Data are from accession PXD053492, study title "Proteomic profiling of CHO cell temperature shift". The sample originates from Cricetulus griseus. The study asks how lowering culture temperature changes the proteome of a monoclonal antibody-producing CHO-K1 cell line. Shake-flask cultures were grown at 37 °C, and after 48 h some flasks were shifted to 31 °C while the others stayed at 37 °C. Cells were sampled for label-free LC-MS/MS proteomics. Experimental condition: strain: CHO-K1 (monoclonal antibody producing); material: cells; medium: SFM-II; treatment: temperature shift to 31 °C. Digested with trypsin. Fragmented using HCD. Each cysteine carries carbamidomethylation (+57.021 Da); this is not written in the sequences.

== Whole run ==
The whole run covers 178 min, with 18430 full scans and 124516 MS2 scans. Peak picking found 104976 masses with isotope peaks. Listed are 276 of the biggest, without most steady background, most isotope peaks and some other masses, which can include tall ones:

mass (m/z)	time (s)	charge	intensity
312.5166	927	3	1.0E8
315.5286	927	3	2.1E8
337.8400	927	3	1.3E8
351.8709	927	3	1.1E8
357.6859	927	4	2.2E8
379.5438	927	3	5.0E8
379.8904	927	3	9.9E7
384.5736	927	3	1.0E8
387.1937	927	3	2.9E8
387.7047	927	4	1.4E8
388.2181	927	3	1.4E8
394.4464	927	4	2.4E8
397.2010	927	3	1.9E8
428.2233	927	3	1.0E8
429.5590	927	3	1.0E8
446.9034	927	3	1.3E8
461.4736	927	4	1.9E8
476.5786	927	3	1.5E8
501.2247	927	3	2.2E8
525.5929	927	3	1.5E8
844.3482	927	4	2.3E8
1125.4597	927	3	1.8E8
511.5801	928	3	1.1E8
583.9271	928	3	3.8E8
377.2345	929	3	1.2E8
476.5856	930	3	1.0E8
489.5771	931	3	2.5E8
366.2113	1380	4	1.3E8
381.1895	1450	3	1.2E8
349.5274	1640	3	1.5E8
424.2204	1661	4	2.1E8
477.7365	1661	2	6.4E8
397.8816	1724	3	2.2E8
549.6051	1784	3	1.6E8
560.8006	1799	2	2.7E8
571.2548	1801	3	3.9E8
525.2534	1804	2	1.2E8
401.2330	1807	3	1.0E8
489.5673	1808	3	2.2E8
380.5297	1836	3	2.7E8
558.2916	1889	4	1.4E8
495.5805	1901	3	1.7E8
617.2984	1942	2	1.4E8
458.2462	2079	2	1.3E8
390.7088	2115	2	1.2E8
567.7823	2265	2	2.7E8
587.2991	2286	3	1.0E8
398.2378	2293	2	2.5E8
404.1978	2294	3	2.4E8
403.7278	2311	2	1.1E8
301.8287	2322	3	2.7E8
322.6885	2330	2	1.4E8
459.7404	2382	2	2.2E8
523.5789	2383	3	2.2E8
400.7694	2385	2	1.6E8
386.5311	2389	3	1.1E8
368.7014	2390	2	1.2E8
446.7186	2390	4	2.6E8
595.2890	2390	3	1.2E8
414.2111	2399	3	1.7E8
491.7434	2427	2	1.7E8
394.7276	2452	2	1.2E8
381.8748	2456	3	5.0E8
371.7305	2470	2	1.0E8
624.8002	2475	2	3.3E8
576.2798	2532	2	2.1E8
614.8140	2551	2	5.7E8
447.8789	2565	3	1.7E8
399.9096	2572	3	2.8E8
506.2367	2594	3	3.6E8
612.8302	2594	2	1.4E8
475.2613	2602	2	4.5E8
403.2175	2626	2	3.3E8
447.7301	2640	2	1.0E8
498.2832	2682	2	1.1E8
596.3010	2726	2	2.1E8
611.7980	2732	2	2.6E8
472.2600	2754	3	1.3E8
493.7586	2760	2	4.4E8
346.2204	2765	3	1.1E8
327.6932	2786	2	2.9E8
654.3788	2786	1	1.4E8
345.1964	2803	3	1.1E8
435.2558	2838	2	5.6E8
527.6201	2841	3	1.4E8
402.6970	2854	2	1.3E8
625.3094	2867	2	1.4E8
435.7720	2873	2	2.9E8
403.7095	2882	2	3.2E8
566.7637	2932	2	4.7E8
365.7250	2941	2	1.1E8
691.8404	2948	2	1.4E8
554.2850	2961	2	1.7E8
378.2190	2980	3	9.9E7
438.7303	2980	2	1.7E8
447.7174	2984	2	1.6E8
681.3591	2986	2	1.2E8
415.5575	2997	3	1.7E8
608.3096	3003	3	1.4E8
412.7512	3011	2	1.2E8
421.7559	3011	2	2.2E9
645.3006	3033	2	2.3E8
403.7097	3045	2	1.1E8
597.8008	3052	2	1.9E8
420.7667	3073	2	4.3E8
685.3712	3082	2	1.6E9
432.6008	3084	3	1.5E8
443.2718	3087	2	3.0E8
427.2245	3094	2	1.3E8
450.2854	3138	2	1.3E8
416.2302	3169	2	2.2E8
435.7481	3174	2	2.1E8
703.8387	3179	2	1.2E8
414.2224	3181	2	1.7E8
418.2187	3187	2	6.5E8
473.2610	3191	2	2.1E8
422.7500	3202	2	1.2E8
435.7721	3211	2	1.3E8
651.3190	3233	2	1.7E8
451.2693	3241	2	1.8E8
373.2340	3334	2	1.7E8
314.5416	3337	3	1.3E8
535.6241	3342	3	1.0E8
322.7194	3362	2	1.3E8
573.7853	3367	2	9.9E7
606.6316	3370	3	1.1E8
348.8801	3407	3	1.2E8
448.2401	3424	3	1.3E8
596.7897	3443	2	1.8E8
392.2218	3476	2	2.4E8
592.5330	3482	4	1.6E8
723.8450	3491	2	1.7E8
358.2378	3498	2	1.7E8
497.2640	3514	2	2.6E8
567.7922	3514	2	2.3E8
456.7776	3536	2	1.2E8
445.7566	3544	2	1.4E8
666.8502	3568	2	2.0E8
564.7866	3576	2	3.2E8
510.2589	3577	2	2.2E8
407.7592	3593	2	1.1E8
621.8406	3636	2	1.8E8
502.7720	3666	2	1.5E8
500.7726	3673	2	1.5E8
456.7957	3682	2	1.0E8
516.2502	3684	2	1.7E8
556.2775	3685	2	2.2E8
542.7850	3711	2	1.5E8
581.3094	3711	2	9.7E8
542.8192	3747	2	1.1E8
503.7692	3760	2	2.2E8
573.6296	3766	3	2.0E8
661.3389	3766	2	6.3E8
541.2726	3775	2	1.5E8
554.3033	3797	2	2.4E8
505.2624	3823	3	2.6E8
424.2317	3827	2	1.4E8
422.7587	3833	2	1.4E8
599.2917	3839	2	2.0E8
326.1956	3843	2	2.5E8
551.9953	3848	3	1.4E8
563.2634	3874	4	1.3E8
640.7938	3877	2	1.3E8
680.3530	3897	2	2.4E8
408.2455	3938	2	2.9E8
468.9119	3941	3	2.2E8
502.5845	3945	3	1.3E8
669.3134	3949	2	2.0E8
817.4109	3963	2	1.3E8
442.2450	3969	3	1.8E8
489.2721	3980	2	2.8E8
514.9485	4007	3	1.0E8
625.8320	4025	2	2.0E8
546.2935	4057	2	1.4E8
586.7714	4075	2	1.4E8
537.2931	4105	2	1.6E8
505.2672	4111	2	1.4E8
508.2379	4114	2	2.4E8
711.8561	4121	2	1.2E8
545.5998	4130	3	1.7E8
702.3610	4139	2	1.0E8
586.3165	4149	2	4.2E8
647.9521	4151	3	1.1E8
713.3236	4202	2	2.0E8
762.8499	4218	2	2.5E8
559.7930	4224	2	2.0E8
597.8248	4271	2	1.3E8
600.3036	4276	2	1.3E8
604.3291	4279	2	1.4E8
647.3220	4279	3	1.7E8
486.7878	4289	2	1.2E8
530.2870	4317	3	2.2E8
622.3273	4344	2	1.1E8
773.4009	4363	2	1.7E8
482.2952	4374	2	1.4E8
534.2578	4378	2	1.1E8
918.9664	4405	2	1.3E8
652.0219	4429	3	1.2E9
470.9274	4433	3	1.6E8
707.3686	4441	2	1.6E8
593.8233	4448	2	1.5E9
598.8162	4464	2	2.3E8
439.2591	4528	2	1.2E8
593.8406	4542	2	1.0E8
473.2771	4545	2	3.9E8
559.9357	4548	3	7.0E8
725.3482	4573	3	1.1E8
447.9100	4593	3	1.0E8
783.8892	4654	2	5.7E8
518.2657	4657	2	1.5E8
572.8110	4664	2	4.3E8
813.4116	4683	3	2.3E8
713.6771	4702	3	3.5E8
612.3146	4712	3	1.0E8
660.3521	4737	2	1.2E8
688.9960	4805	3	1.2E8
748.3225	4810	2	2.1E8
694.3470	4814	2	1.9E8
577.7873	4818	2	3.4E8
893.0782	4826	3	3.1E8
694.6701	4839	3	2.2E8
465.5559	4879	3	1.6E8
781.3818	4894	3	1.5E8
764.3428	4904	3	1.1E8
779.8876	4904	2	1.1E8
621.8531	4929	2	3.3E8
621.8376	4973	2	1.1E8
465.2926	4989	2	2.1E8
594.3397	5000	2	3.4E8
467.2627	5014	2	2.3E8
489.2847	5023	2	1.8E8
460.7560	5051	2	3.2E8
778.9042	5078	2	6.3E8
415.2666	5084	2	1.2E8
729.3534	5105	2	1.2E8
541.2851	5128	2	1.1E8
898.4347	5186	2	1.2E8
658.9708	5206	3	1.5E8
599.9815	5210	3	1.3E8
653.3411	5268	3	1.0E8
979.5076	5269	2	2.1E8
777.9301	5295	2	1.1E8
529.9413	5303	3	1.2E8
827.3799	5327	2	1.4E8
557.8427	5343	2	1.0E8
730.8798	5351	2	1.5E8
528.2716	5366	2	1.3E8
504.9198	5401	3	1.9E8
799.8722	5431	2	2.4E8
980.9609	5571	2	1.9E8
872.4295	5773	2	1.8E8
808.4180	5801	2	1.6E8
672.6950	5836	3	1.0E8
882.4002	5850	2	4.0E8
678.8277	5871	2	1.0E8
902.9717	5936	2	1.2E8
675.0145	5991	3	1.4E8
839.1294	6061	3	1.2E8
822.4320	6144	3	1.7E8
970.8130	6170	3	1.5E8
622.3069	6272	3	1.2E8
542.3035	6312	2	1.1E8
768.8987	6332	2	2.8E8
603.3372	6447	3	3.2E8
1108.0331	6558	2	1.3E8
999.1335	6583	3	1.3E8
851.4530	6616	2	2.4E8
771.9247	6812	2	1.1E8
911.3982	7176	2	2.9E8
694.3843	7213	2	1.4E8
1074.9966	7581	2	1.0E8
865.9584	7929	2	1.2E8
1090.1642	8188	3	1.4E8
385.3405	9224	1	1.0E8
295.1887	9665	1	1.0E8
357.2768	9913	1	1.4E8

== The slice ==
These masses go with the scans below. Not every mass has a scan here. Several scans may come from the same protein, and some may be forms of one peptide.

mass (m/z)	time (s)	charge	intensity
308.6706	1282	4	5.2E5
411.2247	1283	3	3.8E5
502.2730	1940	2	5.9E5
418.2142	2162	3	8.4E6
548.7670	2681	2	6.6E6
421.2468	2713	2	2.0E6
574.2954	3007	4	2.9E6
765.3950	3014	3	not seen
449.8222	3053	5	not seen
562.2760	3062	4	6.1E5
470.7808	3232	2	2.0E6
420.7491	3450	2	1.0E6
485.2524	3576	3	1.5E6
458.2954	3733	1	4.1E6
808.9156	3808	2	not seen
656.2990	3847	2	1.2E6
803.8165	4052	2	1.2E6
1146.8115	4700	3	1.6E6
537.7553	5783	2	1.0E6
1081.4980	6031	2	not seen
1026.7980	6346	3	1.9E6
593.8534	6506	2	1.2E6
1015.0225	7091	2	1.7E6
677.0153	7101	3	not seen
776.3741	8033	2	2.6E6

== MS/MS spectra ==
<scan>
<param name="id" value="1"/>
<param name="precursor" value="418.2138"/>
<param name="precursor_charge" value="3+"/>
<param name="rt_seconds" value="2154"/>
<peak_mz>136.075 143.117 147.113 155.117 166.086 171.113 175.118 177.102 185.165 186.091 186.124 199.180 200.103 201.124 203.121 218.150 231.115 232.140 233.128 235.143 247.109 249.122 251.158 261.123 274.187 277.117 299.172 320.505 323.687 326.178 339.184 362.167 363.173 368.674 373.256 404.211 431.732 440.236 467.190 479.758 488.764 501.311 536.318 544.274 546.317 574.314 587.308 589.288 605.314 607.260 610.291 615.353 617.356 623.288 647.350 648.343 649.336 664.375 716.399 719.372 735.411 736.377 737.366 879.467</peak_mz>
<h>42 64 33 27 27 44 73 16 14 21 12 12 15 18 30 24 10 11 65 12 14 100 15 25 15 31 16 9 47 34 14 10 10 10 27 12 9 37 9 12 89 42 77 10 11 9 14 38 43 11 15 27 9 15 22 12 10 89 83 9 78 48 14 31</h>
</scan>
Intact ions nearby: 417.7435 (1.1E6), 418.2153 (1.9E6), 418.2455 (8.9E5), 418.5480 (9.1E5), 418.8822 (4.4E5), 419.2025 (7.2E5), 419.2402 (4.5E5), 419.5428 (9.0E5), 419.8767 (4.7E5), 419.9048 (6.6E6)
Annotation:
m/z 175.118: y1
m/z 501.311: y4
m/z 251.158: y4++
m/z 615.353: y5
m/z 716.399: y6
m/z 879.467: y7
m/z 440.236: y7++
m/z 488.764: y8++
m/z 326.178: y8+++
m/z 277.117: b2
m/z 299.172: y5-H2O++
m/z 479.758: y8-H2O++
m/z 544.274: y9-H2O++
m/z 249.122: a2
m/z 362.167: PYT internal
m/z 136.075: imm(Y)
Proposed peptide: FEPYTNPTKR
Confidence in the match: very strong, 99%
Source protein: Heterogeneous nuclear ribonucleoprotein M (Hnrnpm, A0A9J7JJE4)
Looks chimeric with: VAQYVVR [z=2] - b2 171.113, y2 274.187, y3 373.256, y4 536.318, y5 664.375, y6 735.411

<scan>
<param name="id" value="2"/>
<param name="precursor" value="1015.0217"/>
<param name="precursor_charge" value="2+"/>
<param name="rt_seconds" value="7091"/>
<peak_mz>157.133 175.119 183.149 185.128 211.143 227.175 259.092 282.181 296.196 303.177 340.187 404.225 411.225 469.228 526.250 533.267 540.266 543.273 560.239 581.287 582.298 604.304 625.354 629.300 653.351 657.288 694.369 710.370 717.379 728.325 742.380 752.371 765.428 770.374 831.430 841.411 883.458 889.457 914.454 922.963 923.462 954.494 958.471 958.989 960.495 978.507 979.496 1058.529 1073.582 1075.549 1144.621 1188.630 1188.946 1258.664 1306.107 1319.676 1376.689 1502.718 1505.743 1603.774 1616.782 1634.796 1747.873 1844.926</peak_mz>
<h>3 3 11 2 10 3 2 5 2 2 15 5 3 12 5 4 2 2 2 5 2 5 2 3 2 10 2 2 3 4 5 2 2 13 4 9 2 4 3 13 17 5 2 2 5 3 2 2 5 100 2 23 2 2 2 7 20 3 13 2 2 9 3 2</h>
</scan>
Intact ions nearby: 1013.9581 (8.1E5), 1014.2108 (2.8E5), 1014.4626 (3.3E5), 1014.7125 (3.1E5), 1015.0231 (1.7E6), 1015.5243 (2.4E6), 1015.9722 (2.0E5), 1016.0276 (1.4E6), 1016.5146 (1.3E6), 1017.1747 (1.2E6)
Annotation:
m/z 175.119: y1
m/z 303.177: y2
m/z 404.225: y3
m/z 533.267: y4
m/z 604.304: y5
m/z 717.379: y6
m/z 831.430: y7
m/z 978.507: y8
m/z 1075.549: y9
m/z 1188.630: y10
m/z 1319.676: y11
m/z 1376.689: y12
m/z 1505.743: y13
m/z 1634.796: y14
m/z 1747.873: y15
m/z 1844.926: y16
m/z 922.963: y16++
m/z 958.471: y17++
m/z 185.128: b2
m/z 282.181: b3
m/z 653.351: b6
m/z 710.370: b7
m/z 841.411: b8
m/z 954.494: b9
m/z 960.495: y8-H2O
m/z 1058.529: y9-NH3
m/z 1616.782: y14-H2O
m/z 914.454: y16-NH3++
m/z 157.133: a2
m/z 625.354: a6
m/z 183.149: PL-CO internal
m/z 211.143: PL internal
m/z 259.092: EE internal
m/z 340.187: PLE internal
m/z 411.225: APLE internal
m/z 469.228: PLEE internal
m/z 526.250: PLEEG internal
m/z 657.288: PLEEGM internal
m/z 923.462: y16++ isotope
Proposed peptide: IAPLEEGMLPFNLAETQR
Confidence in the match: very strong, 99%
Source protein: Electrogenic aspartate/glutamate antiporter SLC25A13, mitochondrial (Slc25a13, A0A9J7F2J3)
Looks chimeric with: LISLTDENALAGNEELTVK [z=2] - b2 227.175, y8 889.457, y10 1073.582, y11 1144.621, y12 1258.664, y15 1603.774

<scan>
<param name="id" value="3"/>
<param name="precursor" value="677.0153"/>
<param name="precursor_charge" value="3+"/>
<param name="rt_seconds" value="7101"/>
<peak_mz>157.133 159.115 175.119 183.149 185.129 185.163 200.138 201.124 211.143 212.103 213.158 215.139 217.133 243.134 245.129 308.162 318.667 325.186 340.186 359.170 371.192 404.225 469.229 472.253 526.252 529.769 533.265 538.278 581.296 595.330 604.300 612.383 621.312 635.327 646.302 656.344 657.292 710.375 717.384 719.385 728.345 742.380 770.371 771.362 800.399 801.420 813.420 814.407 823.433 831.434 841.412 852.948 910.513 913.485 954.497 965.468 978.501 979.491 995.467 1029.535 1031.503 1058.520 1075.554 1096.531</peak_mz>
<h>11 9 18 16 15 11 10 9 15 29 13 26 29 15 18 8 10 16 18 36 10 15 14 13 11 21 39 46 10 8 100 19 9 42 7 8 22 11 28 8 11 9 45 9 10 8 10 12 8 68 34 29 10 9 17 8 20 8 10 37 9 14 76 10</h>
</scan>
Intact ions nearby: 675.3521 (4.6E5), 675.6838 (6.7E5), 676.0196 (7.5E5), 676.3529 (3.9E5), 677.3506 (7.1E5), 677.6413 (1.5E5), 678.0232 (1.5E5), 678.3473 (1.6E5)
The same neutral mass as scan 2, at another charge and at about the same time. Recurring here: that scan's y1, y3, y4, y5, y6, y7, y8 and y9.
Annotation:
m/z 175.119: y1
m/z 404.225: y3
m/z 533.265: y4
m/z 604.300: y5
m/z 717.384: y6
m/z 831.434: y7
m/z 978.501: y8
m/z 1075.554: y9
m/z 538.278: y9++
m/z 185.129: b2
m/z 710.375: b7
m/z 841.412: b8
m/z 954.497: b9
m/z 813.420: y7-H2O
m/z 814.407: y7-NH3
m/z 1058.520: y9-NH3
m/z 529.769: y9-NH3++
m/z 157.133: a2
m/z 183.149: PL-CO internal
m/z 211.143: PL internal
m/z 215.139: LE-CO internal
m/z 217.133: PF-CO internal
m/z 243.134: LE internal
m/z 245.129: PF internal
m/z 340.186: PLE internal
m/z 359.170: PFN internal
m/z 469.229: PLEE internal
m/z 472.253: LPFN internal
m/z 526.252: PLEEG internal
m/z 657.292: PLEEGM internal
Proposed peptide: IAPLEEGMLPFNLAETQR
Confidence in the match: very strong, 99%
Source protein: Electrogenic aspartate/glutamate antiporter SLC25A13, mitochondrial (Slc25a13, A0A9J7F2J3)

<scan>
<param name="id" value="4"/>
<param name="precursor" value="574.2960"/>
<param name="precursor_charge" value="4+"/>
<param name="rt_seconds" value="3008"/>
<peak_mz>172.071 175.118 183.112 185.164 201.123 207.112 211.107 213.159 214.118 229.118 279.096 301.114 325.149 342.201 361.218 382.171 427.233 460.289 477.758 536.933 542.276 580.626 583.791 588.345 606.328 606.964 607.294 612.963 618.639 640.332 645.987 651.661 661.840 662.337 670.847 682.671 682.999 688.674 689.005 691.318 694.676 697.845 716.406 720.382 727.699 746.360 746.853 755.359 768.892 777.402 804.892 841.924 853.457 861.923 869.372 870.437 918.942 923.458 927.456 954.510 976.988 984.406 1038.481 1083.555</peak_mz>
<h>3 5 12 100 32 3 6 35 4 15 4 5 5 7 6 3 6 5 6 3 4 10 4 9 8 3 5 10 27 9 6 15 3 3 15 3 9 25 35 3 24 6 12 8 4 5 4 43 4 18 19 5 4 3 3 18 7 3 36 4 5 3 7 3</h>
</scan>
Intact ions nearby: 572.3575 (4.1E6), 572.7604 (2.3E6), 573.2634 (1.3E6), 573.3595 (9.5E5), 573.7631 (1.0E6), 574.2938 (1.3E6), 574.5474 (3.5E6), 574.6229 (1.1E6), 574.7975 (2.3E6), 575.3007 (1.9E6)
Annotation:
m/z 175.118: y1
m/z 361.218: y3
m/z 460.289: y4
m/z 588.345: y5
m/z 716.406: y6
m/z 853.457: y7
m/z 427.233: y7++
m/z 954.510: y8
m/z 477.758: y8++
m/z 1083.555: y9
m/z 542.276: y9++
m/z 720.382: y12++
m/z 777.402: y13++
m/z 841.924: y14++
m/z 870.437: y15++
m/z 580.626: y15+++
m/z 927.456: y16++
m/z 618.639: y16+++
m/z 976.988: y17++
m/z 651.661: y17+++
m/z 694.676: y18+++
m/z 727.699: y19+++
m/z 213.159: b2
m/z 342.201: b3
m/z 768.892: y13-NH3++
m/z 861.923: y15-NH3++
m/z 918.942: y16-NH3++
m/z 185.164: a2
m/z 172.071: NG internal
m/z 201.123: VE-CO internal
m/z 211.107: VE-H2O internal
m/z 214.118: VN internal
m/z 229.118: VE internal
m/z 301.114: NGE internal
Proposed peptide: LVEVNGENVEKETHQQVVSR
Confidence in the match: very strong, 99%
Source protein: Na(+)/H(+) exchange regulatory cofactor NHE-RF (Slc9a3r1, G3GTH2)

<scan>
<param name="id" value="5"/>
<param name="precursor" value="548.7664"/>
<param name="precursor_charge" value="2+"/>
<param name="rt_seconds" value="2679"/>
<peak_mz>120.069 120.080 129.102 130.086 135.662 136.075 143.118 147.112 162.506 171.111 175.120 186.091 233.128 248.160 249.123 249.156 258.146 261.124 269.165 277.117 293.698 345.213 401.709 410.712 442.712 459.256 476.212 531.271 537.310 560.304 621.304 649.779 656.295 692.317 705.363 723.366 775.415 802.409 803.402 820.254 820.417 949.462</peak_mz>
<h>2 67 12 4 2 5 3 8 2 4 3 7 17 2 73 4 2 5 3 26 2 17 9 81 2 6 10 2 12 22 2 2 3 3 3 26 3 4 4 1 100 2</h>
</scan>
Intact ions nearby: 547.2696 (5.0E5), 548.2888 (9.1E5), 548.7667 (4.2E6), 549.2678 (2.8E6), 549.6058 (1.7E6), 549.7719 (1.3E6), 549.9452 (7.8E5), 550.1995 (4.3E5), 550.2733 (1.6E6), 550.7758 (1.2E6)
Against scan 1, this peptide measures about 156.10 Da lighter. Recurring here: that scan's b2. Moved by the same mass, divided by the ion's charge: scan 1's y4 to 345.213 (y3 here), y5 to 459.256 (y4 here), y6 to 560.304 (y5 here), y7 to 723.366 (y6 here), y8++ to 410.712 (y7++ here).
Annotation:
m/z 147.112: y1
m/z 248.160: y2
m/z 345.213: y3
m/z 459.256: y4
m/z 560.304: y5
m/z 723.366: y6
m/z 820.417: y7
m/z 410.712: y7++
m/z 949.462: y8
m/z 277.117: b2
m/z 129.102: y1-H2O
m/z 130.086: y1-NH3
m/z 705.363: y6-H2O
m/z 802.409: y7-H2O
m/z 401.709: y7-H2O++
m/z 249.123: a2
m/z 233.128: PY-CO internal
m/z 261.124: PY internal
m/z 476.212: PYTN internal
m/z 120.080: imm(F)
m/z 136.075: imm(Y)
Proposed peptide: FEPYTNPTK
Confidence in the match: very strong, 99%
Source protein: Heterogeneous nuclear ribonucleoprotein M (Hnrnpm, A0A9J7JJE4)

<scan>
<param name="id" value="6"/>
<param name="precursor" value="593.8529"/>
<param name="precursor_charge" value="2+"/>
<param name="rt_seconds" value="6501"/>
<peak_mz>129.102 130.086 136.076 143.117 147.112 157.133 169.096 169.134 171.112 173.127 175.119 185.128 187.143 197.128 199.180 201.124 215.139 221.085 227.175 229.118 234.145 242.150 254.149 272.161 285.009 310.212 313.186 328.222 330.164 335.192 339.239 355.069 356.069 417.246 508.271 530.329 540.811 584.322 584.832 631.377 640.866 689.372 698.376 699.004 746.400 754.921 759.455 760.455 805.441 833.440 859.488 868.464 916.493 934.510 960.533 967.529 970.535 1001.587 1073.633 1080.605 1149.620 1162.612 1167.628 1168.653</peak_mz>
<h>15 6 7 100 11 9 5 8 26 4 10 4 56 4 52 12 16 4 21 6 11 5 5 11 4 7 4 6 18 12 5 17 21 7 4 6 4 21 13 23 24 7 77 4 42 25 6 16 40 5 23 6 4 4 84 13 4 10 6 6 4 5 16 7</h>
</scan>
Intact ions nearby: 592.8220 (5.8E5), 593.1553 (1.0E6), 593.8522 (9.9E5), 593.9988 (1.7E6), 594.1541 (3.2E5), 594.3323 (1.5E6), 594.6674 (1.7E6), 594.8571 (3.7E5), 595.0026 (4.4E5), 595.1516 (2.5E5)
Annotation:
m/z 175.119: y1
m/z 417.246: y3
m/z 530.329: y4
m/z 631.377: y5
m/z 746.400: y6
m/z 859.488: y7
m/z 960.533: y8
m/z 227.175: b2
m/z 328.222: b3
m/z 310.212: b3-H2O
m/z 199.180: a2
m/z 330.164: TLD internal
Proposed peptide: LLTLDTLLER
Confidence in the match: very strong, 99%
Source protein: tRNA (32-2'-O)-methyltransferase regulator THADA (Thada, A0A9J7G4P3)

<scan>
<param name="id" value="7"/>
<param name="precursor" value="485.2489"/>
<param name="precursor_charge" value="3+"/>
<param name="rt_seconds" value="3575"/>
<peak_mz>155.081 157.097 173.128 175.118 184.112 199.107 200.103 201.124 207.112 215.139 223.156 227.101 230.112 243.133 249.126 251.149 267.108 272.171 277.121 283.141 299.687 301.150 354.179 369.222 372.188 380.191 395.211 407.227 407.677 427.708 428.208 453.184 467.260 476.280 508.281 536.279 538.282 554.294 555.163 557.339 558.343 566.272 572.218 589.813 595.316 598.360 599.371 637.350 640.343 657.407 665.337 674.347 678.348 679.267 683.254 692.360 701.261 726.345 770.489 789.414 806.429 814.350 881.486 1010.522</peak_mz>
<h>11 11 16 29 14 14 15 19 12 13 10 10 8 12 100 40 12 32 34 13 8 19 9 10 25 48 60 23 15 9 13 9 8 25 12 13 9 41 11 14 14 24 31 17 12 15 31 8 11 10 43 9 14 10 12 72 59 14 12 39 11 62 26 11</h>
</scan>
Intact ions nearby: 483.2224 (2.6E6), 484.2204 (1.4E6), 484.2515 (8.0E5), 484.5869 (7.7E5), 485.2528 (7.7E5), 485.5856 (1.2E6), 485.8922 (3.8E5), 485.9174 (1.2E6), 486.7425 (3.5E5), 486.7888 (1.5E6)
Annotation:
m/z 407.227: y3
m/z 508.281: y4
m/z 595.316: y5
m/z 692.360: y6
m/z 789.414: y7
m/z 395.211: y7++
m/z 251.149: b2
m/z 380.191: b3
m/z 566.272: b4
m/z 665.337: b5
m/z 674.347: y6-H2O
m/z 223.156: a2
m/z 453.184: HEW internal
Proposed peptide: IHEWVPPSTPYK
Confidence in the match: strong, 90%
Source protein: NADH dehydrogenase [ubiquinone] 1 alpha subcomplex subunit 12 (Ndufa12, A0A8C2N3G4)

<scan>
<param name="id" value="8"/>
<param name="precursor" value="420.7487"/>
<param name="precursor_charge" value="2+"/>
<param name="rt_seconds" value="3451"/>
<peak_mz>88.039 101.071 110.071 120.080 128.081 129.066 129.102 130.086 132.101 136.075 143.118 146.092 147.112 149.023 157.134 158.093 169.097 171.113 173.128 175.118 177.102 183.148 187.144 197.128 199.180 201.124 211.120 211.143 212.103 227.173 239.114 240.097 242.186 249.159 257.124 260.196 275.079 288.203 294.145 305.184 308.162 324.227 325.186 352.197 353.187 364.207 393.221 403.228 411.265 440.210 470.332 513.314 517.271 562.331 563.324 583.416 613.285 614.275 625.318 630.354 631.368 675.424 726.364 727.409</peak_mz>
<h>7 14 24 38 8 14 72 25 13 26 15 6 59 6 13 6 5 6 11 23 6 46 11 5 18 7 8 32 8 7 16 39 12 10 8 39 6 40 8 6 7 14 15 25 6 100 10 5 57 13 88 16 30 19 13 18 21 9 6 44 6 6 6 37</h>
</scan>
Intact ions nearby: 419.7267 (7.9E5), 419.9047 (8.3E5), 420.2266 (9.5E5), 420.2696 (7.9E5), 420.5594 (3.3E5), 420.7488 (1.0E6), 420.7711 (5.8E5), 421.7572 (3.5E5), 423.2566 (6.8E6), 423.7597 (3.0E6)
Annotation:
m/z 175.118: y1
m/z 288.203: y2
m/z 403.228: y3
m/z 517.271: y4
m/z 630.354: y5
m/z 727.409: y6
m/z 364.207: y6++
m/z 211.143: b2
m/z 324.227: b3
m/z 158.093: y1-NH3
m/z 183.148: a2
m/z 325.186: PLN internal
m/z 440.210: PLND internal
m/z 88.039: imm(D)
Proposed peptide: LPLNDLR
Confidence in the match: very strong, 99%
Source protein: tRNA (32-2'-O)-methyltransferase regulator THADA (Thada, A0A9J7G4P3)

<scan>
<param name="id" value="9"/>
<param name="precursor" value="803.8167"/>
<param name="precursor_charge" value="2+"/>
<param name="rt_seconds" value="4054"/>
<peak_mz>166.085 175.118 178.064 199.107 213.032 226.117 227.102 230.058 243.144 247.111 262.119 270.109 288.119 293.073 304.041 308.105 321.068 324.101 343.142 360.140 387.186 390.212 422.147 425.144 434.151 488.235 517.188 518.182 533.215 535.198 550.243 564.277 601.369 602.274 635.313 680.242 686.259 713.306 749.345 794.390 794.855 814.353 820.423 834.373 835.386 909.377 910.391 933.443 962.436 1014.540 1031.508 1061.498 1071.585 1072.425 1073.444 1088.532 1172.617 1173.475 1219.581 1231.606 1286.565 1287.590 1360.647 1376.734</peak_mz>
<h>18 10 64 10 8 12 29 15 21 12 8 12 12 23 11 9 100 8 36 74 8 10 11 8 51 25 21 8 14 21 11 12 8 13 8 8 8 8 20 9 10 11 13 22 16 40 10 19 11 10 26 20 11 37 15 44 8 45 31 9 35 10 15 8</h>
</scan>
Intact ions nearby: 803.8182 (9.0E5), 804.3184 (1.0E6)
Annotation:
m/z 360.140: y3
m/z 488.235: y4
m/z 602.274: y5
m/z 749.345: y6
m/z 909.377: y7
m/z 1072.425: y8
m/z 1173.475: y9
m/z 1286.565: y10
m/z 321.068: b2
m/z 434.151: b3
m/z 535.198: b4
m/z 517.188: b4-H2O
m/z 680.242: b5-H2O
m/z 293.073: a2
m/z 199.107: PE-CO internal
m/z 227.102: PE internal
m/z 243.144: NK internal
m/z 262.119: FN internal
m/z 308.105: CF internal
m/z 324.101: YC internal
m/z 390.212: FNK internal
m/z 422.147: CFN internal
m/z 425.144: TYC internal
m/z 550.243: CFNK internal
Proposed peptide: CCLTYCFNKPED
Confidence in the match: very strong, 99%
Source protein: Ubiquitin-ribosomal protein eS31 fusion protein (Rps27a, A0A9J7EV49)

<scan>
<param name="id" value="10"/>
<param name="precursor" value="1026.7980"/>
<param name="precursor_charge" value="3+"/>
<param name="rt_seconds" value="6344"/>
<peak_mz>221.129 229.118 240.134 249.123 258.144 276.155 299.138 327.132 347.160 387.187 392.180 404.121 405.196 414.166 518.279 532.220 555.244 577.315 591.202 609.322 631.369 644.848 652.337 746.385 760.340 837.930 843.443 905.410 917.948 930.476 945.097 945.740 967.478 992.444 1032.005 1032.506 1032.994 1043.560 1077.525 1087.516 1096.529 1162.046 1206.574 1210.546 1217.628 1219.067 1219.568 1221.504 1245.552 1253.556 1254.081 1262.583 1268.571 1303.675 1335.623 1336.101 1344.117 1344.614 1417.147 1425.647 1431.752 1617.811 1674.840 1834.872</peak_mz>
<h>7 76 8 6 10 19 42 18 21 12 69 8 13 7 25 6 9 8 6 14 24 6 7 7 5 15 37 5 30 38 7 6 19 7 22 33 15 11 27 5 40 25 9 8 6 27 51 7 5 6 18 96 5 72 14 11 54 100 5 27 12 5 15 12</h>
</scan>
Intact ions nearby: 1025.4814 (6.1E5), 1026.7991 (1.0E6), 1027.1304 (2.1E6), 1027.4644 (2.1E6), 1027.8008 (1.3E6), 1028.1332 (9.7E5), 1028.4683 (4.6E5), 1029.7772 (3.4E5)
Annotation:
m/z 276.155: y2
m/z 405.196: y3
m/z 518.279: y4
m/z 631.369: y5
m/z 746.385: y6
m/z 843.443: y7
m/z 930.476: y8
m/z 1043.560: y9
m/z 1303.675: y11
m/z 652.337: y11++
m/z 1431.752: y12
m/z 1617.811: y14
m/z 1674.840: y15
m/z 837.930: y15++
m/z 1834.872: y16
m/z 917.948: y16++
m/z 967.478: y17++
m/z 1032.005: y18++
m/z 1096.529: y19++
m/z 1162.046: y20++
m/z 1219.067: y21++
m/z 1262.583: y22++
m/z 1344.117: y23++
m/z 1425.647: y24++
m/z 229.118: b2
m/z 392.180: b3
m/z 555.244: b4
m/z 258.144: y2-H2O
m/z 387.187: y3-H2O
m/z 1087.516: y19-H2O++
m/z 1210.546: y21-NH3++
m/z 1253.556: y22-H2O++
m/z 1254.081: y22-NH3++
m/z 1417.147: y24-NH3++
m/z 299.138: YY-CO internal
m/z 327.132: YY internal
m/z 404.121: CGGE internal
m/z 414.166: YYS internal
m/z 1032.506: y18++ isotope
m/z 1219.568: y21++ isotope
m/z 1344.614: y23++ isotope
Proposed peptide: DIYYSNMEEVCGGEKPYLSPDILEEK
Confidence in the match: very strong, 99%
Source protein: Atlastin GTPase 3 (Atl3, A0A8C2QK54)

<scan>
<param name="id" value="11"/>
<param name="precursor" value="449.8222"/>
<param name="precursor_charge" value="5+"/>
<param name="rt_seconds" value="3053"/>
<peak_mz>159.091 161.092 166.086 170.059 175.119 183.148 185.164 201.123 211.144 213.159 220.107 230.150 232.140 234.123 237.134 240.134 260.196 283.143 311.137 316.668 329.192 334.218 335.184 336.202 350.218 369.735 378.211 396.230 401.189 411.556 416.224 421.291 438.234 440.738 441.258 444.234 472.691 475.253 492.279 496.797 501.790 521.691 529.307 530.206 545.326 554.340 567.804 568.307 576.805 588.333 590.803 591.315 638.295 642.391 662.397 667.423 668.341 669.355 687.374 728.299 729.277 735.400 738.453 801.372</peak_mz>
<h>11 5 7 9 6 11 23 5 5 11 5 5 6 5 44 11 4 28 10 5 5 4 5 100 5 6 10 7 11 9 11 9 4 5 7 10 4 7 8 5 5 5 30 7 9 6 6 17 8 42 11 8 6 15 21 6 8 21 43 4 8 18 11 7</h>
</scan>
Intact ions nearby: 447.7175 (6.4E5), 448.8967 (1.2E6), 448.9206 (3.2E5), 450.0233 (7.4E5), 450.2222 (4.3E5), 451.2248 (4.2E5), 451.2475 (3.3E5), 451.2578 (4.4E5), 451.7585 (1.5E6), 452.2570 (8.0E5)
Annotation:
m/z 662.397: y6
m/z 496.797: y9++
m/z 545.326: y10++
m/z 728.299: b5
m/z 472.691: b7++
m/z 530.206: b8++
m/z 159.091: imm(W)
Proposed peptide: WLHCMTDDPPTTKPPIAHK
Confidence in the match: strong, 90%
Source protein: NADH dehydrogenase [ubiquinone] 1 alpha subcomplex subunit 12 (Ndufa12, A0A8C2N3G4)

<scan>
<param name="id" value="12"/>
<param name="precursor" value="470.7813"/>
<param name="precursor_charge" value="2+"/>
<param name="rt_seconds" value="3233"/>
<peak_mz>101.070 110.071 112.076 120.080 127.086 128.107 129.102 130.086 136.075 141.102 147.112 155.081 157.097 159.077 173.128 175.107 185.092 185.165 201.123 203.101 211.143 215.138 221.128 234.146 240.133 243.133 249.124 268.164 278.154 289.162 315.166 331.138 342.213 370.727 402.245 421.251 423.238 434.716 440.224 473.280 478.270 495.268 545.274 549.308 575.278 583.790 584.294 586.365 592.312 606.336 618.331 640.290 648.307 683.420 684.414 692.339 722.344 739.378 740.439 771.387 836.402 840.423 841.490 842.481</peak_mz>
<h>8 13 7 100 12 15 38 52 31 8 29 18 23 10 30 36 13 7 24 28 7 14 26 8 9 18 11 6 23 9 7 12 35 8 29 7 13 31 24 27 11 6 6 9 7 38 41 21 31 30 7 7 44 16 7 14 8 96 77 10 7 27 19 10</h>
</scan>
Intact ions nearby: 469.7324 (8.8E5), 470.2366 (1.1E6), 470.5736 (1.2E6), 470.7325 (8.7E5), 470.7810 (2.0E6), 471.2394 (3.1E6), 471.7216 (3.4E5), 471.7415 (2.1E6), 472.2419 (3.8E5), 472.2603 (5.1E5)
Annotation:
m/z 289.162: y2
m/z 402.245: y3
m/z 473.280: y4
m/z 586.365: y5
m/z 683.420: y6
m/z 342.213: y6++
m/z 740.439: y7
m/z 370.727: y7++
m/z 841.490: y8
m/z 421.251: y8++
m/z 201.123: b2
m/z 240.133: b3-H2O
m/z 173.128: a2
m/z 268.164: GPL internal
Proposed peptide: VTGPLALNR
Confidence in the match: very strong, 99%
Source protein: 60S ribosomal protein L6 (LOC100770677, A0A3L7HPP8)

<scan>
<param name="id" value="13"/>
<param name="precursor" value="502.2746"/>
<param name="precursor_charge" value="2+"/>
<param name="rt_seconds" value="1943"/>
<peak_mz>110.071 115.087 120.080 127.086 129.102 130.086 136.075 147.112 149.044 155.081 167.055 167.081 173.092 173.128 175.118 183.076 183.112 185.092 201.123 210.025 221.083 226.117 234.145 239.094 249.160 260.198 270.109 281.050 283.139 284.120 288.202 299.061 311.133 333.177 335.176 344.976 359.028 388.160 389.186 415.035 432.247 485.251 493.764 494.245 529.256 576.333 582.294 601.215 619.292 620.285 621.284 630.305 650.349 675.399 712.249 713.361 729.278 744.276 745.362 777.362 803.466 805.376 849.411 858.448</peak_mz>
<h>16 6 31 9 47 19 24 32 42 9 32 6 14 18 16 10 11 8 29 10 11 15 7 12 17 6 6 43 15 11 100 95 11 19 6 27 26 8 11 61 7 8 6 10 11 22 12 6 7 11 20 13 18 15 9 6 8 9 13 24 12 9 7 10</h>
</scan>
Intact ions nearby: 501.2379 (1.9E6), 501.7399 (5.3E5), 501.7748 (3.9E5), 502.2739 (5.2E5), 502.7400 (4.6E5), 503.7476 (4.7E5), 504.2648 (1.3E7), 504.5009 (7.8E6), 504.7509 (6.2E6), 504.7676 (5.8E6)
Annotation:
m/z 147.112: y1
m/z 234.145: y2
m/z 576.333: y5
m/z 675.399: y6
m/z 803.466: y8
m/z 529.256: b6
m/z 129.102: y1-H2O
m/z 130.086: y1-NH3
m/z 183.076: b2-H2O
m/z 311.133: b4-H2O
m/z 173.092: a2
m/z 493.764: precursor-NH3++
Proposed peptide: EAGAVTLQSK
Confidence in the match: strong, 90%
Source protein: Nucleolar MIF4G domain-containing protein 1 (A0A8C2MMT3)

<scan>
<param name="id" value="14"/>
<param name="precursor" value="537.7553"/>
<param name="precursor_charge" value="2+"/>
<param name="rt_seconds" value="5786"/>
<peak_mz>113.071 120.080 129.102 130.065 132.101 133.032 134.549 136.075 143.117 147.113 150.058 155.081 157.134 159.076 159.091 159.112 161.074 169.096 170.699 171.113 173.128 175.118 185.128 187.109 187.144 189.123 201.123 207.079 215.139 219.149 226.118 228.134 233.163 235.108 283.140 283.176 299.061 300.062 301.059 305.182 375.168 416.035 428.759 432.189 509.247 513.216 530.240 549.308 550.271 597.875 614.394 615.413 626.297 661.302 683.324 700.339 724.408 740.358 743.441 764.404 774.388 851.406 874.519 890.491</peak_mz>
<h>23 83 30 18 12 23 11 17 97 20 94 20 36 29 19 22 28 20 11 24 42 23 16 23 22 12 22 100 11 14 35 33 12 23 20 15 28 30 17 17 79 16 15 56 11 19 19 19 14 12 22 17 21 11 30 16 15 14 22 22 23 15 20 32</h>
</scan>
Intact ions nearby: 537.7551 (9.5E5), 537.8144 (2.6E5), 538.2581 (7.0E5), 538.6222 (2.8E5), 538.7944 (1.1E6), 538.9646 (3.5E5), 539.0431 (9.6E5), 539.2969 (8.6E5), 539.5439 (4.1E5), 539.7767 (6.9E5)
Annotation:
m/z 150.058: y1
m/z 207.079: y2
m/z 375.168: y4
m/z 432.189: y5
m/z 171.113: b2
m/z 228.134: b3
m/z 530.240: b6
m/z 700.339: b8
m/z 513.216: b6-NH3
m/z 626.297: b7-NH3
m/z 683.324: b8-NH3
m/z 851.406: b10-NH3
m/z 143.117: a2
m/z 226.118: GPA internal
m/z 283.140: GPAG internal
Proposed peptide: GIGMGNLGPAGM
Confidence in the match: very strong, 99%
Source protein: Heterogeneous nuclear ribonucleoprotein M (Hnrnpm, A0A9J7JJE4)

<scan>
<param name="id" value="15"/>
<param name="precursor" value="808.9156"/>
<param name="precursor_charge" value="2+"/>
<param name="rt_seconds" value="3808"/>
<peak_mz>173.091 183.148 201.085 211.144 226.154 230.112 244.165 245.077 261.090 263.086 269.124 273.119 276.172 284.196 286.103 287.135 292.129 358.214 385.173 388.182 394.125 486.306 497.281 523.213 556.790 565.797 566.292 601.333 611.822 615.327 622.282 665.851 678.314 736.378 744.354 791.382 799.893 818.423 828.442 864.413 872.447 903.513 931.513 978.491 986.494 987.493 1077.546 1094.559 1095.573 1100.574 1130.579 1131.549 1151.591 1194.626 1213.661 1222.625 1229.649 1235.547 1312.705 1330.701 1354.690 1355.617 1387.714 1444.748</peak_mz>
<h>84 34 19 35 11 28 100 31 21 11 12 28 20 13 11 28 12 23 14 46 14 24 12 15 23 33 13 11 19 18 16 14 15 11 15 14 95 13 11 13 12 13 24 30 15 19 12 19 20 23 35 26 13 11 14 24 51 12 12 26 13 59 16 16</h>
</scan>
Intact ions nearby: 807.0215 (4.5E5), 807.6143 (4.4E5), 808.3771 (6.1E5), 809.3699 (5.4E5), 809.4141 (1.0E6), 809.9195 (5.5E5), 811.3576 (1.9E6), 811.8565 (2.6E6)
Annotation:
m/z 173.091: y2
m/z 230.112: y3
m/z 287.135: y4
m/z 388.182: y5
m/z 211.144: b2
m/z 358.214: b3
m/z 486.306: b4
m/z 1130.579: b11
m/z 565.797: b11++
m/z 1229.649: b12
m/z 615.327: b12++
m/z 1330.701: b13
m/z 665.851: b13++
m/z 1387.714: b14
m/z 1444.748: b15
m/z 269.124: y4-H2O
m/z 556.790: b11-H2O++
m/z 183.148: a2
m/z 273.119: TGGG internal
Proposed peptide: PLFKPSASTSNVTGGGP
Confidence in the match: very strong, 99%
Source protein: Electrogenic aspartate/glutamate antiporter SLC25A13, mitochondrial (Slc25a13, A0A9J7F2J3)

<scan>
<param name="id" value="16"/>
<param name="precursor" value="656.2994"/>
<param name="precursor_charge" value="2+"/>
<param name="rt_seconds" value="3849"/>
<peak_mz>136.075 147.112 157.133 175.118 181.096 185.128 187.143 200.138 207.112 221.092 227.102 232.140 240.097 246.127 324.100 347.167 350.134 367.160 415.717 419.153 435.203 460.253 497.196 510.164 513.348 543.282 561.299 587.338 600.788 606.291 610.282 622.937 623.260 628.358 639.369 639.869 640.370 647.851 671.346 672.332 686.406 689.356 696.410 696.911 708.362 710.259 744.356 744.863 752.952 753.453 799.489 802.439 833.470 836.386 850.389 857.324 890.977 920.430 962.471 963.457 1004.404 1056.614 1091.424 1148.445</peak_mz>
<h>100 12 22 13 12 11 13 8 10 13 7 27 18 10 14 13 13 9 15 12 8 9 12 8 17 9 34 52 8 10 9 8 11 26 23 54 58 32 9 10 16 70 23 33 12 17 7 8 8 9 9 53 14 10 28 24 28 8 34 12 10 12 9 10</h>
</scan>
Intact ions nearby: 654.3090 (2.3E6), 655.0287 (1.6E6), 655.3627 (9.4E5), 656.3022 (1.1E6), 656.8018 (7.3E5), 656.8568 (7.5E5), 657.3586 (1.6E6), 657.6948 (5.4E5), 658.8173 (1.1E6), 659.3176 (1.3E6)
Annotation:
m/z 175.118: y1
m/z 232.140: y2
m/z 347.167: y3
m/z 460.253: y4
m/z 561.299: y5
m/z 689.356: y6
m/z 802.439: y7
m/z 962.471: y8
m/z 350.134: b3
m/z 510.164: b4
m/z 543.282: y5-H2O
m/z 671.346: y6-H2O
m/z 672.332: y6-NH3
m/z 136.075: imm(Y)
Proposed peptide: ADYCIQTLDGR
Confidence in the match: very strong, 99%
Source protein: 17S U2 SnRNP complex component HTATSF1 (Htatsf1, A0A9J7K1F7)

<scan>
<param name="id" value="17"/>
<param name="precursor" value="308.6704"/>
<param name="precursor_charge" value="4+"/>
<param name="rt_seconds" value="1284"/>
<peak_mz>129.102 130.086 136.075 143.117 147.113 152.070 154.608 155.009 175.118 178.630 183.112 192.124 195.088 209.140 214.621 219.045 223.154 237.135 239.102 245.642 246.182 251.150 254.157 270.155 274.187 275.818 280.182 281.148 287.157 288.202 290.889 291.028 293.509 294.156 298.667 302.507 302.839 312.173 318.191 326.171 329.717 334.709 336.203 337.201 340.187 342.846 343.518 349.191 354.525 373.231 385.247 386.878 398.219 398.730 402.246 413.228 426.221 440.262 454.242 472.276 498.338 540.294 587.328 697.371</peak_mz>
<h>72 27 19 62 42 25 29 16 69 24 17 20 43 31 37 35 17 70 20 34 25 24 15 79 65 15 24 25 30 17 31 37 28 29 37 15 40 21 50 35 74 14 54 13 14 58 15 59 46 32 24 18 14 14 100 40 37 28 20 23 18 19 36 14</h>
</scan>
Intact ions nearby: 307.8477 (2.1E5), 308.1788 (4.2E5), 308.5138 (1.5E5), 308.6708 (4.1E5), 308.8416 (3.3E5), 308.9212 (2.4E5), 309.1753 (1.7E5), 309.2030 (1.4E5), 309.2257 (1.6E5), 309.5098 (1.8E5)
Annotation:
m/z 175.118: y1
m/z 288.202: y2
m/z 402.246: y4
m/z 270.155: y5++
m/z 298.667: y6++
m/z 697.371: y7
m/z 349.191: y7++
m/z 398.730: y8++
m/z 354.525: y10+++
m/z 340.187: y7-H2O++
m/z 454.242: y9-NH3++
m/z 143.117: a2
m/z 280.182: a3
Proposed peptide: GLHQVTGHGGLR
Confidence in the match: very strong, 99%
Source protein: NADH dehydrogenase [ubiquinone] 1 alpha subcomplex subunit 12 (Ndufa12, A0A8C2N3G4)
Looks chimeric with: HVVFGHVK [z=3] - y1 147.113, b2 237.135, y2 246.182, b3 336.203, y4 440.262, b5 540.294, y5 587.328

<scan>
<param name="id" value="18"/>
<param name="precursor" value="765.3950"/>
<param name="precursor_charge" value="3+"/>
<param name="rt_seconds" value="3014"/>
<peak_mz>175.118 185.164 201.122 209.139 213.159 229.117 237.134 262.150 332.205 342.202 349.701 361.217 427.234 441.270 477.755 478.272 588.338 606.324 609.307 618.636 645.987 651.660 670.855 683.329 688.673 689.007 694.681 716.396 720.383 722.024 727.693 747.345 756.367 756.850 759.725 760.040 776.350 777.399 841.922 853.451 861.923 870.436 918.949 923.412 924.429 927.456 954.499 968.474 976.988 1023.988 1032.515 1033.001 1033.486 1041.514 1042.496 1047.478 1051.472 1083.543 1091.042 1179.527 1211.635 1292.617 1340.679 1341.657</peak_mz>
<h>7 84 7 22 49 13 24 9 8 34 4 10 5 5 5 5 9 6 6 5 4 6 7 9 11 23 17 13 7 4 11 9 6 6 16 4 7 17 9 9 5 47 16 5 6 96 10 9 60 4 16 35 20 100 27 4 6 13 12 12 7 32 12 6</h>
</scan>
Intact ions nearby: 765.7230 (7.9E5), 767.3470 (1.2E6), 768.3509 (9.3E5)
Same neutral mass as scan 4, at another charge and at about the same time. Shared peaks include that scan's y12++, y13++, y14++, y15++, y16++, y17++, y17+++ and y18+++.
Annotation:
m/z 175.118: y1
m/z 262.150: y2
m/z 361.217: y3
m/z 588.338: y5
m/z 716.396: y6
m/z 853.451: y7
m/z 427.234: y7++
m/z 477.755: y8++
m/z 670.855: y11++
m/z 720.383: y12++
m/z 777.399: y13++
m/z 841.922: y14++
m/z 870.436: y15++
m/z 927.456: y16++
m/z 976.988: y17++
m/z 651.660: y17+++
m/z 1041.514: y18++
m/z 694.681: y18+++
m/z 1091.042: y19++
m/z 213.159: b2
m/z 342.202: b3
m/z 441.270: b4
m/z 954.499: b9
m/z 1083.543: b10
m/z 1211.635: b11
m/z 606.324: b11++
m/z 1340.679: b12
m/z 349.701: y6-H2O++
m/z 861.923: y15-NH3++
m/z 918.949: y16-NH3++
m/z 968.474: y17-NH3++
m/z 1032.515: y18-H2O++
m/z 1033.001: y18-NH3++
m/z 185.164: a2
m/z 759.725: precursor-NH3+++
m/z 201.122: VE-CO internal
m/z 229.117: VE internal
Proposed peptide: LVEVNGENVEKETHQQVVSR
Confidence in the match: very strong, 99%
Source protein: Na(+)/H(+) exchange regulatory cofactor NHE-RF (Slc9a3r1, G3GTH2)

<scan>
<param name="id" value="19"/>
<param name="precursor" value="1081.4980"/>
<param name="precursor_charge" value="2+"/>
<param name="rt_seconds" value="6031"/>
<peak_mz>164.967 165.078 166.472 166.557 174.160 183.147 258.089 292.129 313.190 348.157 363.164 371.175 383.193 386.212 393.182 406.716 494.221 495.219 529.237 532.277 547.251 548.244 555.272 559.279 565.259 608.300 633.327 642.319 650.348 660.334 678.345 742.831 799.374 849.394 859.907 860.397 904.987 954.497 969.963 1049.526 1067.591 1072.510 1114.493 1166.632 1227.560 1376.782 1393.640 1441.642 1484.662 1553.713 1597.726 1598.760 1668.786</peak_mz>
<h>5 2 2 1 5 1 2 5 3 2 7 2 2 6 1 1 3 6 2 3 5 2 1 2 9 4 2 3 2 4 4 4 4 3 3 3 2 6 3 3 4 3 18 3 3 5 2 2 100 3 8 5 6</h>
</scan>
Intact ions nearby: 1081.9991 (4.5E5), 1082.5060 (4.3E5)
Annotation:
m/z 386.212: y3
m/z 799.374: y6
m/z 1114.493: y9
m/z 1227.560: y10
m/z 1484.662: y12
m/z 742.831: y12++
m/z 1597.726: y13
m/z 1668.786: y14
m/z 494.221: b4
m/z 565.259: b5
m/z 678.345: b6
m/z 348.157: b3-H2O
m/z 547.251: b5-H2O
m/z 660.334: b6-H2O
m/z 650.348: a6
m/z 1072.510: precursor-H2O++
m/z 258.089: PC internal
m/z 292.129: YQ internal
m/z 363.164: YQA internal
m/z 371.175: LPC internal
Proposed peptide: TTYQALPCLPSMYSYPNR
Confidence in the match: strong, 90%
Source protein: Coatomer subunit alpha (Copa, G3H7Y0)

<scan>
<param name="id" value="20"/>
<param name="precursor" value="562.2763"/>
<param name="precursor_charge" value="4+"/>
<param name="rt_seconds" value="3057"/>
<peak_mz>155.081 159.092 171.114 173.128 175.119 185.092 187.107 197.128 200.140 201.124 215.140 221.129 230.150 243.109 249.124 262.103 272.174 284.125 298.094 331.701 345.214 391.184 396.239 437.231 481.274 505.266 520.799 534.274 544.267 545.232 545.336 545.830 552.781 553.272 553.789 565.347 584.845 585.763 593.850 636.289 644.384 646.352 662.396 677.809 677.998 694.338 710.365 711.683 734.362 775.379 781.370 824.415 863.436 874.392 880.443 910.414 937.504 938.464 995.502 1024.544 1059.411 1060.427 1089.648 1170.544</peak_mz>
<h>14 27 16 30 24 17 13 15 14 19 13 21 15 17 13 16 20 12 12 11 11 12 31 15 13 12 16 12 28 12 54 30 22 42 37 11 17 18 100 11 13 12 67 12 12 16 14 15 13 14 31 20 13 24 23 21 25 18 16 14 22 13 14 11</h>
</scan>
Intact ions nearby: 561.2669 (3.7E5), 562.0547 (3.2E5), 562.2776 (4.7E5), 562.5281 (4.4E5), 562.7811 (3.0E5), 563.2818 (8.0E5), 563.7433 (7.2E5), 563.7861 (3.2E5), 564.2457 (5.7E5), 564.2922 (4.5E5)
Annotation:
m/z 565.347: y5
m/z 662.396: y6
m/z 331.701: y6++
m/z 1089.648: y10
m/z 593.850: y11++
m/z 396.239: y11+++
m/z 437.231: b3
m/z 1059.411: b8
m/z 584.845: y11-H2O++
m/z 272.174: a2
m/z 159.092: imm(W)
Proposed peptide: WLHCMTDDPPTTKPPIAHK via the M+1 peak
Confidence in the match: strong, 90%
Source protein: NADH dehydrogenase [ubiquinone] 1 alpha subcomplex subunit 12 (Ndufa12, A0A8C2N3G4)

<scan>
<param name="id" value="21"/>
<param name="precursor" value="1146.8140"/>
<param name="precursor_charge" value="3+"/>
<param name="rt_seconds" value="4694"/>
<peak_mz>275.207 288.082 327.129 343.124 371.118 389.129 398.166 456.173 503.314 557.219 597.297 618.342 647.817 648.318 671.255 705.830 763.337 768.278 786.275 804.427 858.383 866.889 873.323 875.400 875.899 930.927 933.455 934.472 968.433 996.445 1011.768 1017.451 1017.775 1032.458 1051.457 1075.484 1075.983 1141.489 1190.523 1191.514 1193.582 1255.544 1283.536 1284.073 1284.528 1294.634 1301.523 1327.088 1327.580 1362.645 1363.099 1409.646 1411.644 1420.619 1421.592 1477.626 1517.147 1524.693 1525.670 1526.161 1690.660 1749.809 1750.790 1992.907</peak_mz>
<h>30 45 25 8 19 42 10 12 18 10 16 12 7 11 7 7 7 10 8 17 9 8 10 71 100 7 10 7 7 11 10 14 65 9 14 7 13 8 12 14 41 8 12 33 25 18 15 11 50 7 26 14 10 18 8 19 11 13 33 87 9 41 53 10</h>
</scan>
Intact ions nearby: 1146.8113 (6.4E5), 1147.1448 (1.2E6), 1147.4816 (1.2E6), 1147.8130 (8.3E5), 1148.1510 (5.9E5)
Annotation:
m/z 275.207: y2
m/z 503.314: y4
m/z 618.342: y5
m/z 804.427: y6
m/z 933.455: y7
m/z 1193.582: y9
m/z 597.297: y9++
m/z 1294.634: y10
m/z 647.817: y10++
m/z 1409.646: y11
m/z 1524.693: y12
m/z 1749.809: y14
m/z 875.400: y14++
m/z 996.445: y17++
m/z 1075.484: y19++
m/z 1190.523: y21++
m/z 1327.088: y24++
m/z 1525.670: y28++
m/z 288.082: b3
m/z 389.129: b4
m/z 786.275: b8
m/z 873.323: b9
m/z 866.889: y14-NH3++
m/z 930.927: y15-NH3++
m/z 1517.147: y28-NH3++
m/z 371.118: b4-H2O
m/z 768.278: b8-H2O
m/z 327.129: PND internal
m/z 398.166: PNDA internal
m/z 456.173: PQDD internal
m/z 557.219: PQDDT internal
m/z 648.318: y10++ isotope
m/z 875.899: y14++ isotope
m/z 1075.983: y19++ isotope
m/z 1526.161: y28++ isotope
Proposed peptide: DGDTPNDASGETESAGGQPQDDTPYEWDLDKK
Confidence in the match: very strong, 99%
Source protein: 17S U2 SnRNP complex component HTATSF1 (Htatsf1, A0A9J7K1F7)

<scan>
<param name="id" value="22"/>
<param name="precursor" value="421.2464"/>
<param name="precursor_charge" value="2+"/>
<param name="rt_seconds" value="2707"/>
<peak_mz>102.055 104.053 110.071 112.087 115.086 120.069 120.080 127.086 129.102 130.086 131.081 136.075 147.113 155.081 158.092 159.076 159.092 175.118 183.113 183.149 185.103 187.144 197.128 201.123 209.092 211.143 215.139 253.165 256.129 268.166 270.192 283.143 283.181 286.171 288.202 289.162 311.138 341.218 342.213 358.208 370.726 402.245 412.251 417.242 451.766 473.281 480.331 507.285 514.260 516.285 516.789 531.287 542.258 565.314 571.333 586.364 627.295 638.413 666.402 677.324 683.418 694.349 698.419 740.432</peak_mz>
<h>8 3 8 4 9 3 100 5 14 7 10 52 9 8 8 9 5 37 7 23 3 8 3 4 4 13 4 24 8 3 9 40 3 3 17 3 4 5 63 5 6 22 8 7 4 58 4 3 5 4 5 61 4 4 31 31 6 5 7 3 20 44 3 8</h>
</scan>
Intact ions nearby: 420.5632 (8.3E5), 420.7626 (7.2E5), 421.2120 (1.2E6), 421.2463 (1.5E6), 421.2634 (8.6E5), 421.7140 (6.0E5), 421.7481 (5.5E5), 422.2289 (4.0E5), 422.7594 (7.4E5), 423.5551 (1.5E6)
Relative to scan 12, the neutral mass is about 99.07 Da lighter. The peaks in common include that scan's y2, y3, y4, y5, y6, y6++, y7 and y7++.
Annotation:
m/z 175.118: y1
m/z 289.162: y2
m/z 402.245: y3
m/z 473.281: y4
m/z 586.364: y5
m/z 683.418: y6
m/z 342.213: y6++
m/z 740.432: y7
m/z 370.726: y7++
m/z 159.076: b2
m/z 256.129: b3
m/z 158.092: y1-NH3
m/z 131.081: a2
m/z 268.166: GPL internal
m/z 412.251: LALN internal
m/z 112.087: imm(R-NH3)
Proposed peptide: TGPLALNR
Confidence in the match: very strong, 99%
Source protein: 60S ribosomal protein L6 (LOC100770677, A0A3L7HPP8)

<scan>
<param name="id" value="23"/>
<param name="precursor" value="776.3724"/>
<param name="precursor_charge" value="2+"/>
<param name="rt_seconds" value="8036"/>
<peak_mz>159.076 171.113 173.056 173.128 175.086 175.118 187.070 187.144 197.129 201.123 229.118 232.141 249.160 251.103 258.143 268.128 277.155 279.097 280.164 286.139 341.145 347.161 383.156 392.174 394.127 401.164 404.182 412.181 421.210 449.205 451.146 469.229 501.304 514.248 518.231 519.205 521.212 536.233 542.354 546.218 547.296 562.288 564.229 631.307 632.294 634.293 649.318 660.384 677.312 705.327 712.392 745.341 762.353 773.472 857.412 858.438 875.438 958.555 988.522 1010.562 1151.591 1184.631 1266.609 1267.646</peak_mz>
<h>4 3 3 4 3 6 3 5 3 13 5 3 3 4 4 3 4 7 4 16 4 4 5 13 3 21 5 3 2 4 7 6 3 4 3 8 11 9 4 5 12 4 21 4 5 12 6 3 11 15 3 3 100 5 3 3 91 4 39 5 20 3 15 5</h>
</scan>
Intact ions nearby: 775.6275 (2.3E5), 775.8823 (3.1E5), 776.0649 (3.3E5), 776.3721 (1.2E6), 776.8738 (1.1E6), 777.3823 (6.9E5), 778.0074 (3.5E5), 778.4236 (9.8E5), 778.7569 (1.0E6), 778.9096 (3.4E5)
Annotation:
m/z 175.118: y1
m/z 232.141: y2
m/z 392.174: y3
m/z 521.212: y4
m/z 634.293: y5
m/z 705.327: y6
m/z 762.353: y7
m/z 875.438: y8
m/z 988.522: y9
m/z 1151.591: y10
m/z 1266.609: y11
m/z 173.056: b2
m/z 286.139: b3
m/z 401.164: b4
m/z 564.229: b5
m/z 677.312: b6
m/z 268.128: b3-H2O
m/z 383.156: b4-H2O
m/z 546.218: b5-H2O
m/z 258.143: a3
m/z 536.233: a5
m/z 649.318: a6
m/z 171.113: GL internal
m/z 201.123: LD-CO internal
m/z 229.118: LD internal
m/z 249.160: YI-CO internal
m/z 251.103: DY-CO internal
m/z 277.155: YI internal
m/z 279.097: DY internal
m/z 449.205: GLDY internal
Proposed peptide: DGLDYILGALECGR
Confidence in the match: very strong, 99%
Source protein: Nucleolar MIF4G domain-containing protein 1 (A0A8C2MMT3)

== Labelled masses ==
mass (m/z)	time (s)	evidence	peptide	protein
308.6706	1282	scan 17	GLHQVTGHGGLR	Ndufa12
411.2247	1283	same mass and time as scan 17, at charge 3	GLHQVTGHGGLR	Ndufa12
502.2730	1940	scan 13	EAGAVTLQSK	Nucleolar MIF4G domain-containing protein 1 (A0A8C2MMT3)
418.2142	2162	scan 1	FEPYTNPTKR	Hnrnpm
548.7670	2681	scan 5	FEPYTNPTK	Hnrnpm
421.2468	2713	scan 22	TGPLALNR	60S ribosomal protein L6 (A0A3L7HPP8)
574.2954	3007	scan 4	LVEVNGENVEKETHQQVVSR	Slc9a3r1
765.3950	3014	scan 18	LVEVNGENVEKETHQQVVSR	Slc9a3r1
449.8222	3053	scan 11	WLHCMTDDPPTTKPPIAHK	Ndufa12
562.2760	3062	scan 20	WLHCMTDDPPTTKPPIAHK via the M+1 peak	Ndufa12
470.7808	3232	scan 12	VTGPLALNR	60S ribosomal protein L6 (A0A3L7HPP8)
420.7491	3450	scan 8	LPLNDLR	Thada
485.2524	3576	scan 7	IHEWVPPSTPYK	Ndufa12
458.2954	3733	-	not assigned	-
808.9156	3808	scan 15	PLFKPSASTSNVTGGGP	Slc25a13
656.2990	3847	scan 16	ADYCIQTLDGR	Htatsf1
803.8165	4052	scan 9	CCLTYCFNKPED	Rps27a
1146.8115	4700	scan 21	DGDTPNDASGETESAGGQPQDDTPYEWDLDKK	Htatsf1
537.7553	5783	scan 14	GIGMGNLGPAGM	Hnrnpm
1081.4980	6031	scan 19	TTYQALPCLPSMYSYPNR	Copa
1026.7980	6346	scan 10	DIYYSNMEEVCGGEKPYLSPDILEEK	Atl3
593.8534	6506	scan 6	LLTLDTLLER	Thada
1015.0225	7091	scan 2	IAPLEEGMLPFNLAETQR	Slc25a13
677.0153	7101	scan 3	IAPLEEGMLPFNLAETQR	Slc25a13
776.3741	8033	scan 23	DGLDYILGALECGR	Nucleolar MIF4G domain-containing protein 1 (A0A8C2MMT3)

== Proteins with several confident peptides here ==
- Scans 1, 5 and 14: 3 peptides of Heterogeneous nuclear ribonucleoprotein M (Hnrnpm, A0A9J7JJE4). These scans cover residues 61-70 and 323-334 of its 730 residues.
- Scans 2, 3 and 15: 2 peptides of Electrogenic aspartate/glutamate antiporter SLC25A13, mitochondrial (Slc25a13, A0A9J7F2J3). These scans cover residues 293-310 and 660-676 of its 676 residues.
- Scans 6 and 8: 2 peptides of tRNA (32-2'-O)-methyltransferase regulator THADA (Thada, A0A9J7G4P3). These scans cover residues 959-965 and 1584-1593 of its 1995 residues.
- Scans 7, 11, 17 and 20: 3 peptides of NADH dehydrogenase [ubiquinone] 1 alpha subcomplex subunit 12 (Ndufa12, A0A8C2N3G4). These scans cover residues 14-25, 93-111 and 138-149 of its 149 residues.
- Scans 12 and 22: 2 peptides of 60S ribosomal protein L6 (LOC100770677, A0A3L7HPP8). These scans cover residues 178-186 of its 291 residues.
- Scans 13 and 23: 2 peptides of Nucleolar MIF4G domain-containing protein 1 (A0A8C2MMT3). These scans cover residues 208-221 and 289-298 of its 855 residues.
- Scans 16 and 21: 2 peptides of 17S U2 SnRNP complex component HTATSF1 (Htatsf1, A0A9J7K1F7). These scans cover residues 27-58 and 326-336 of its 788 residues.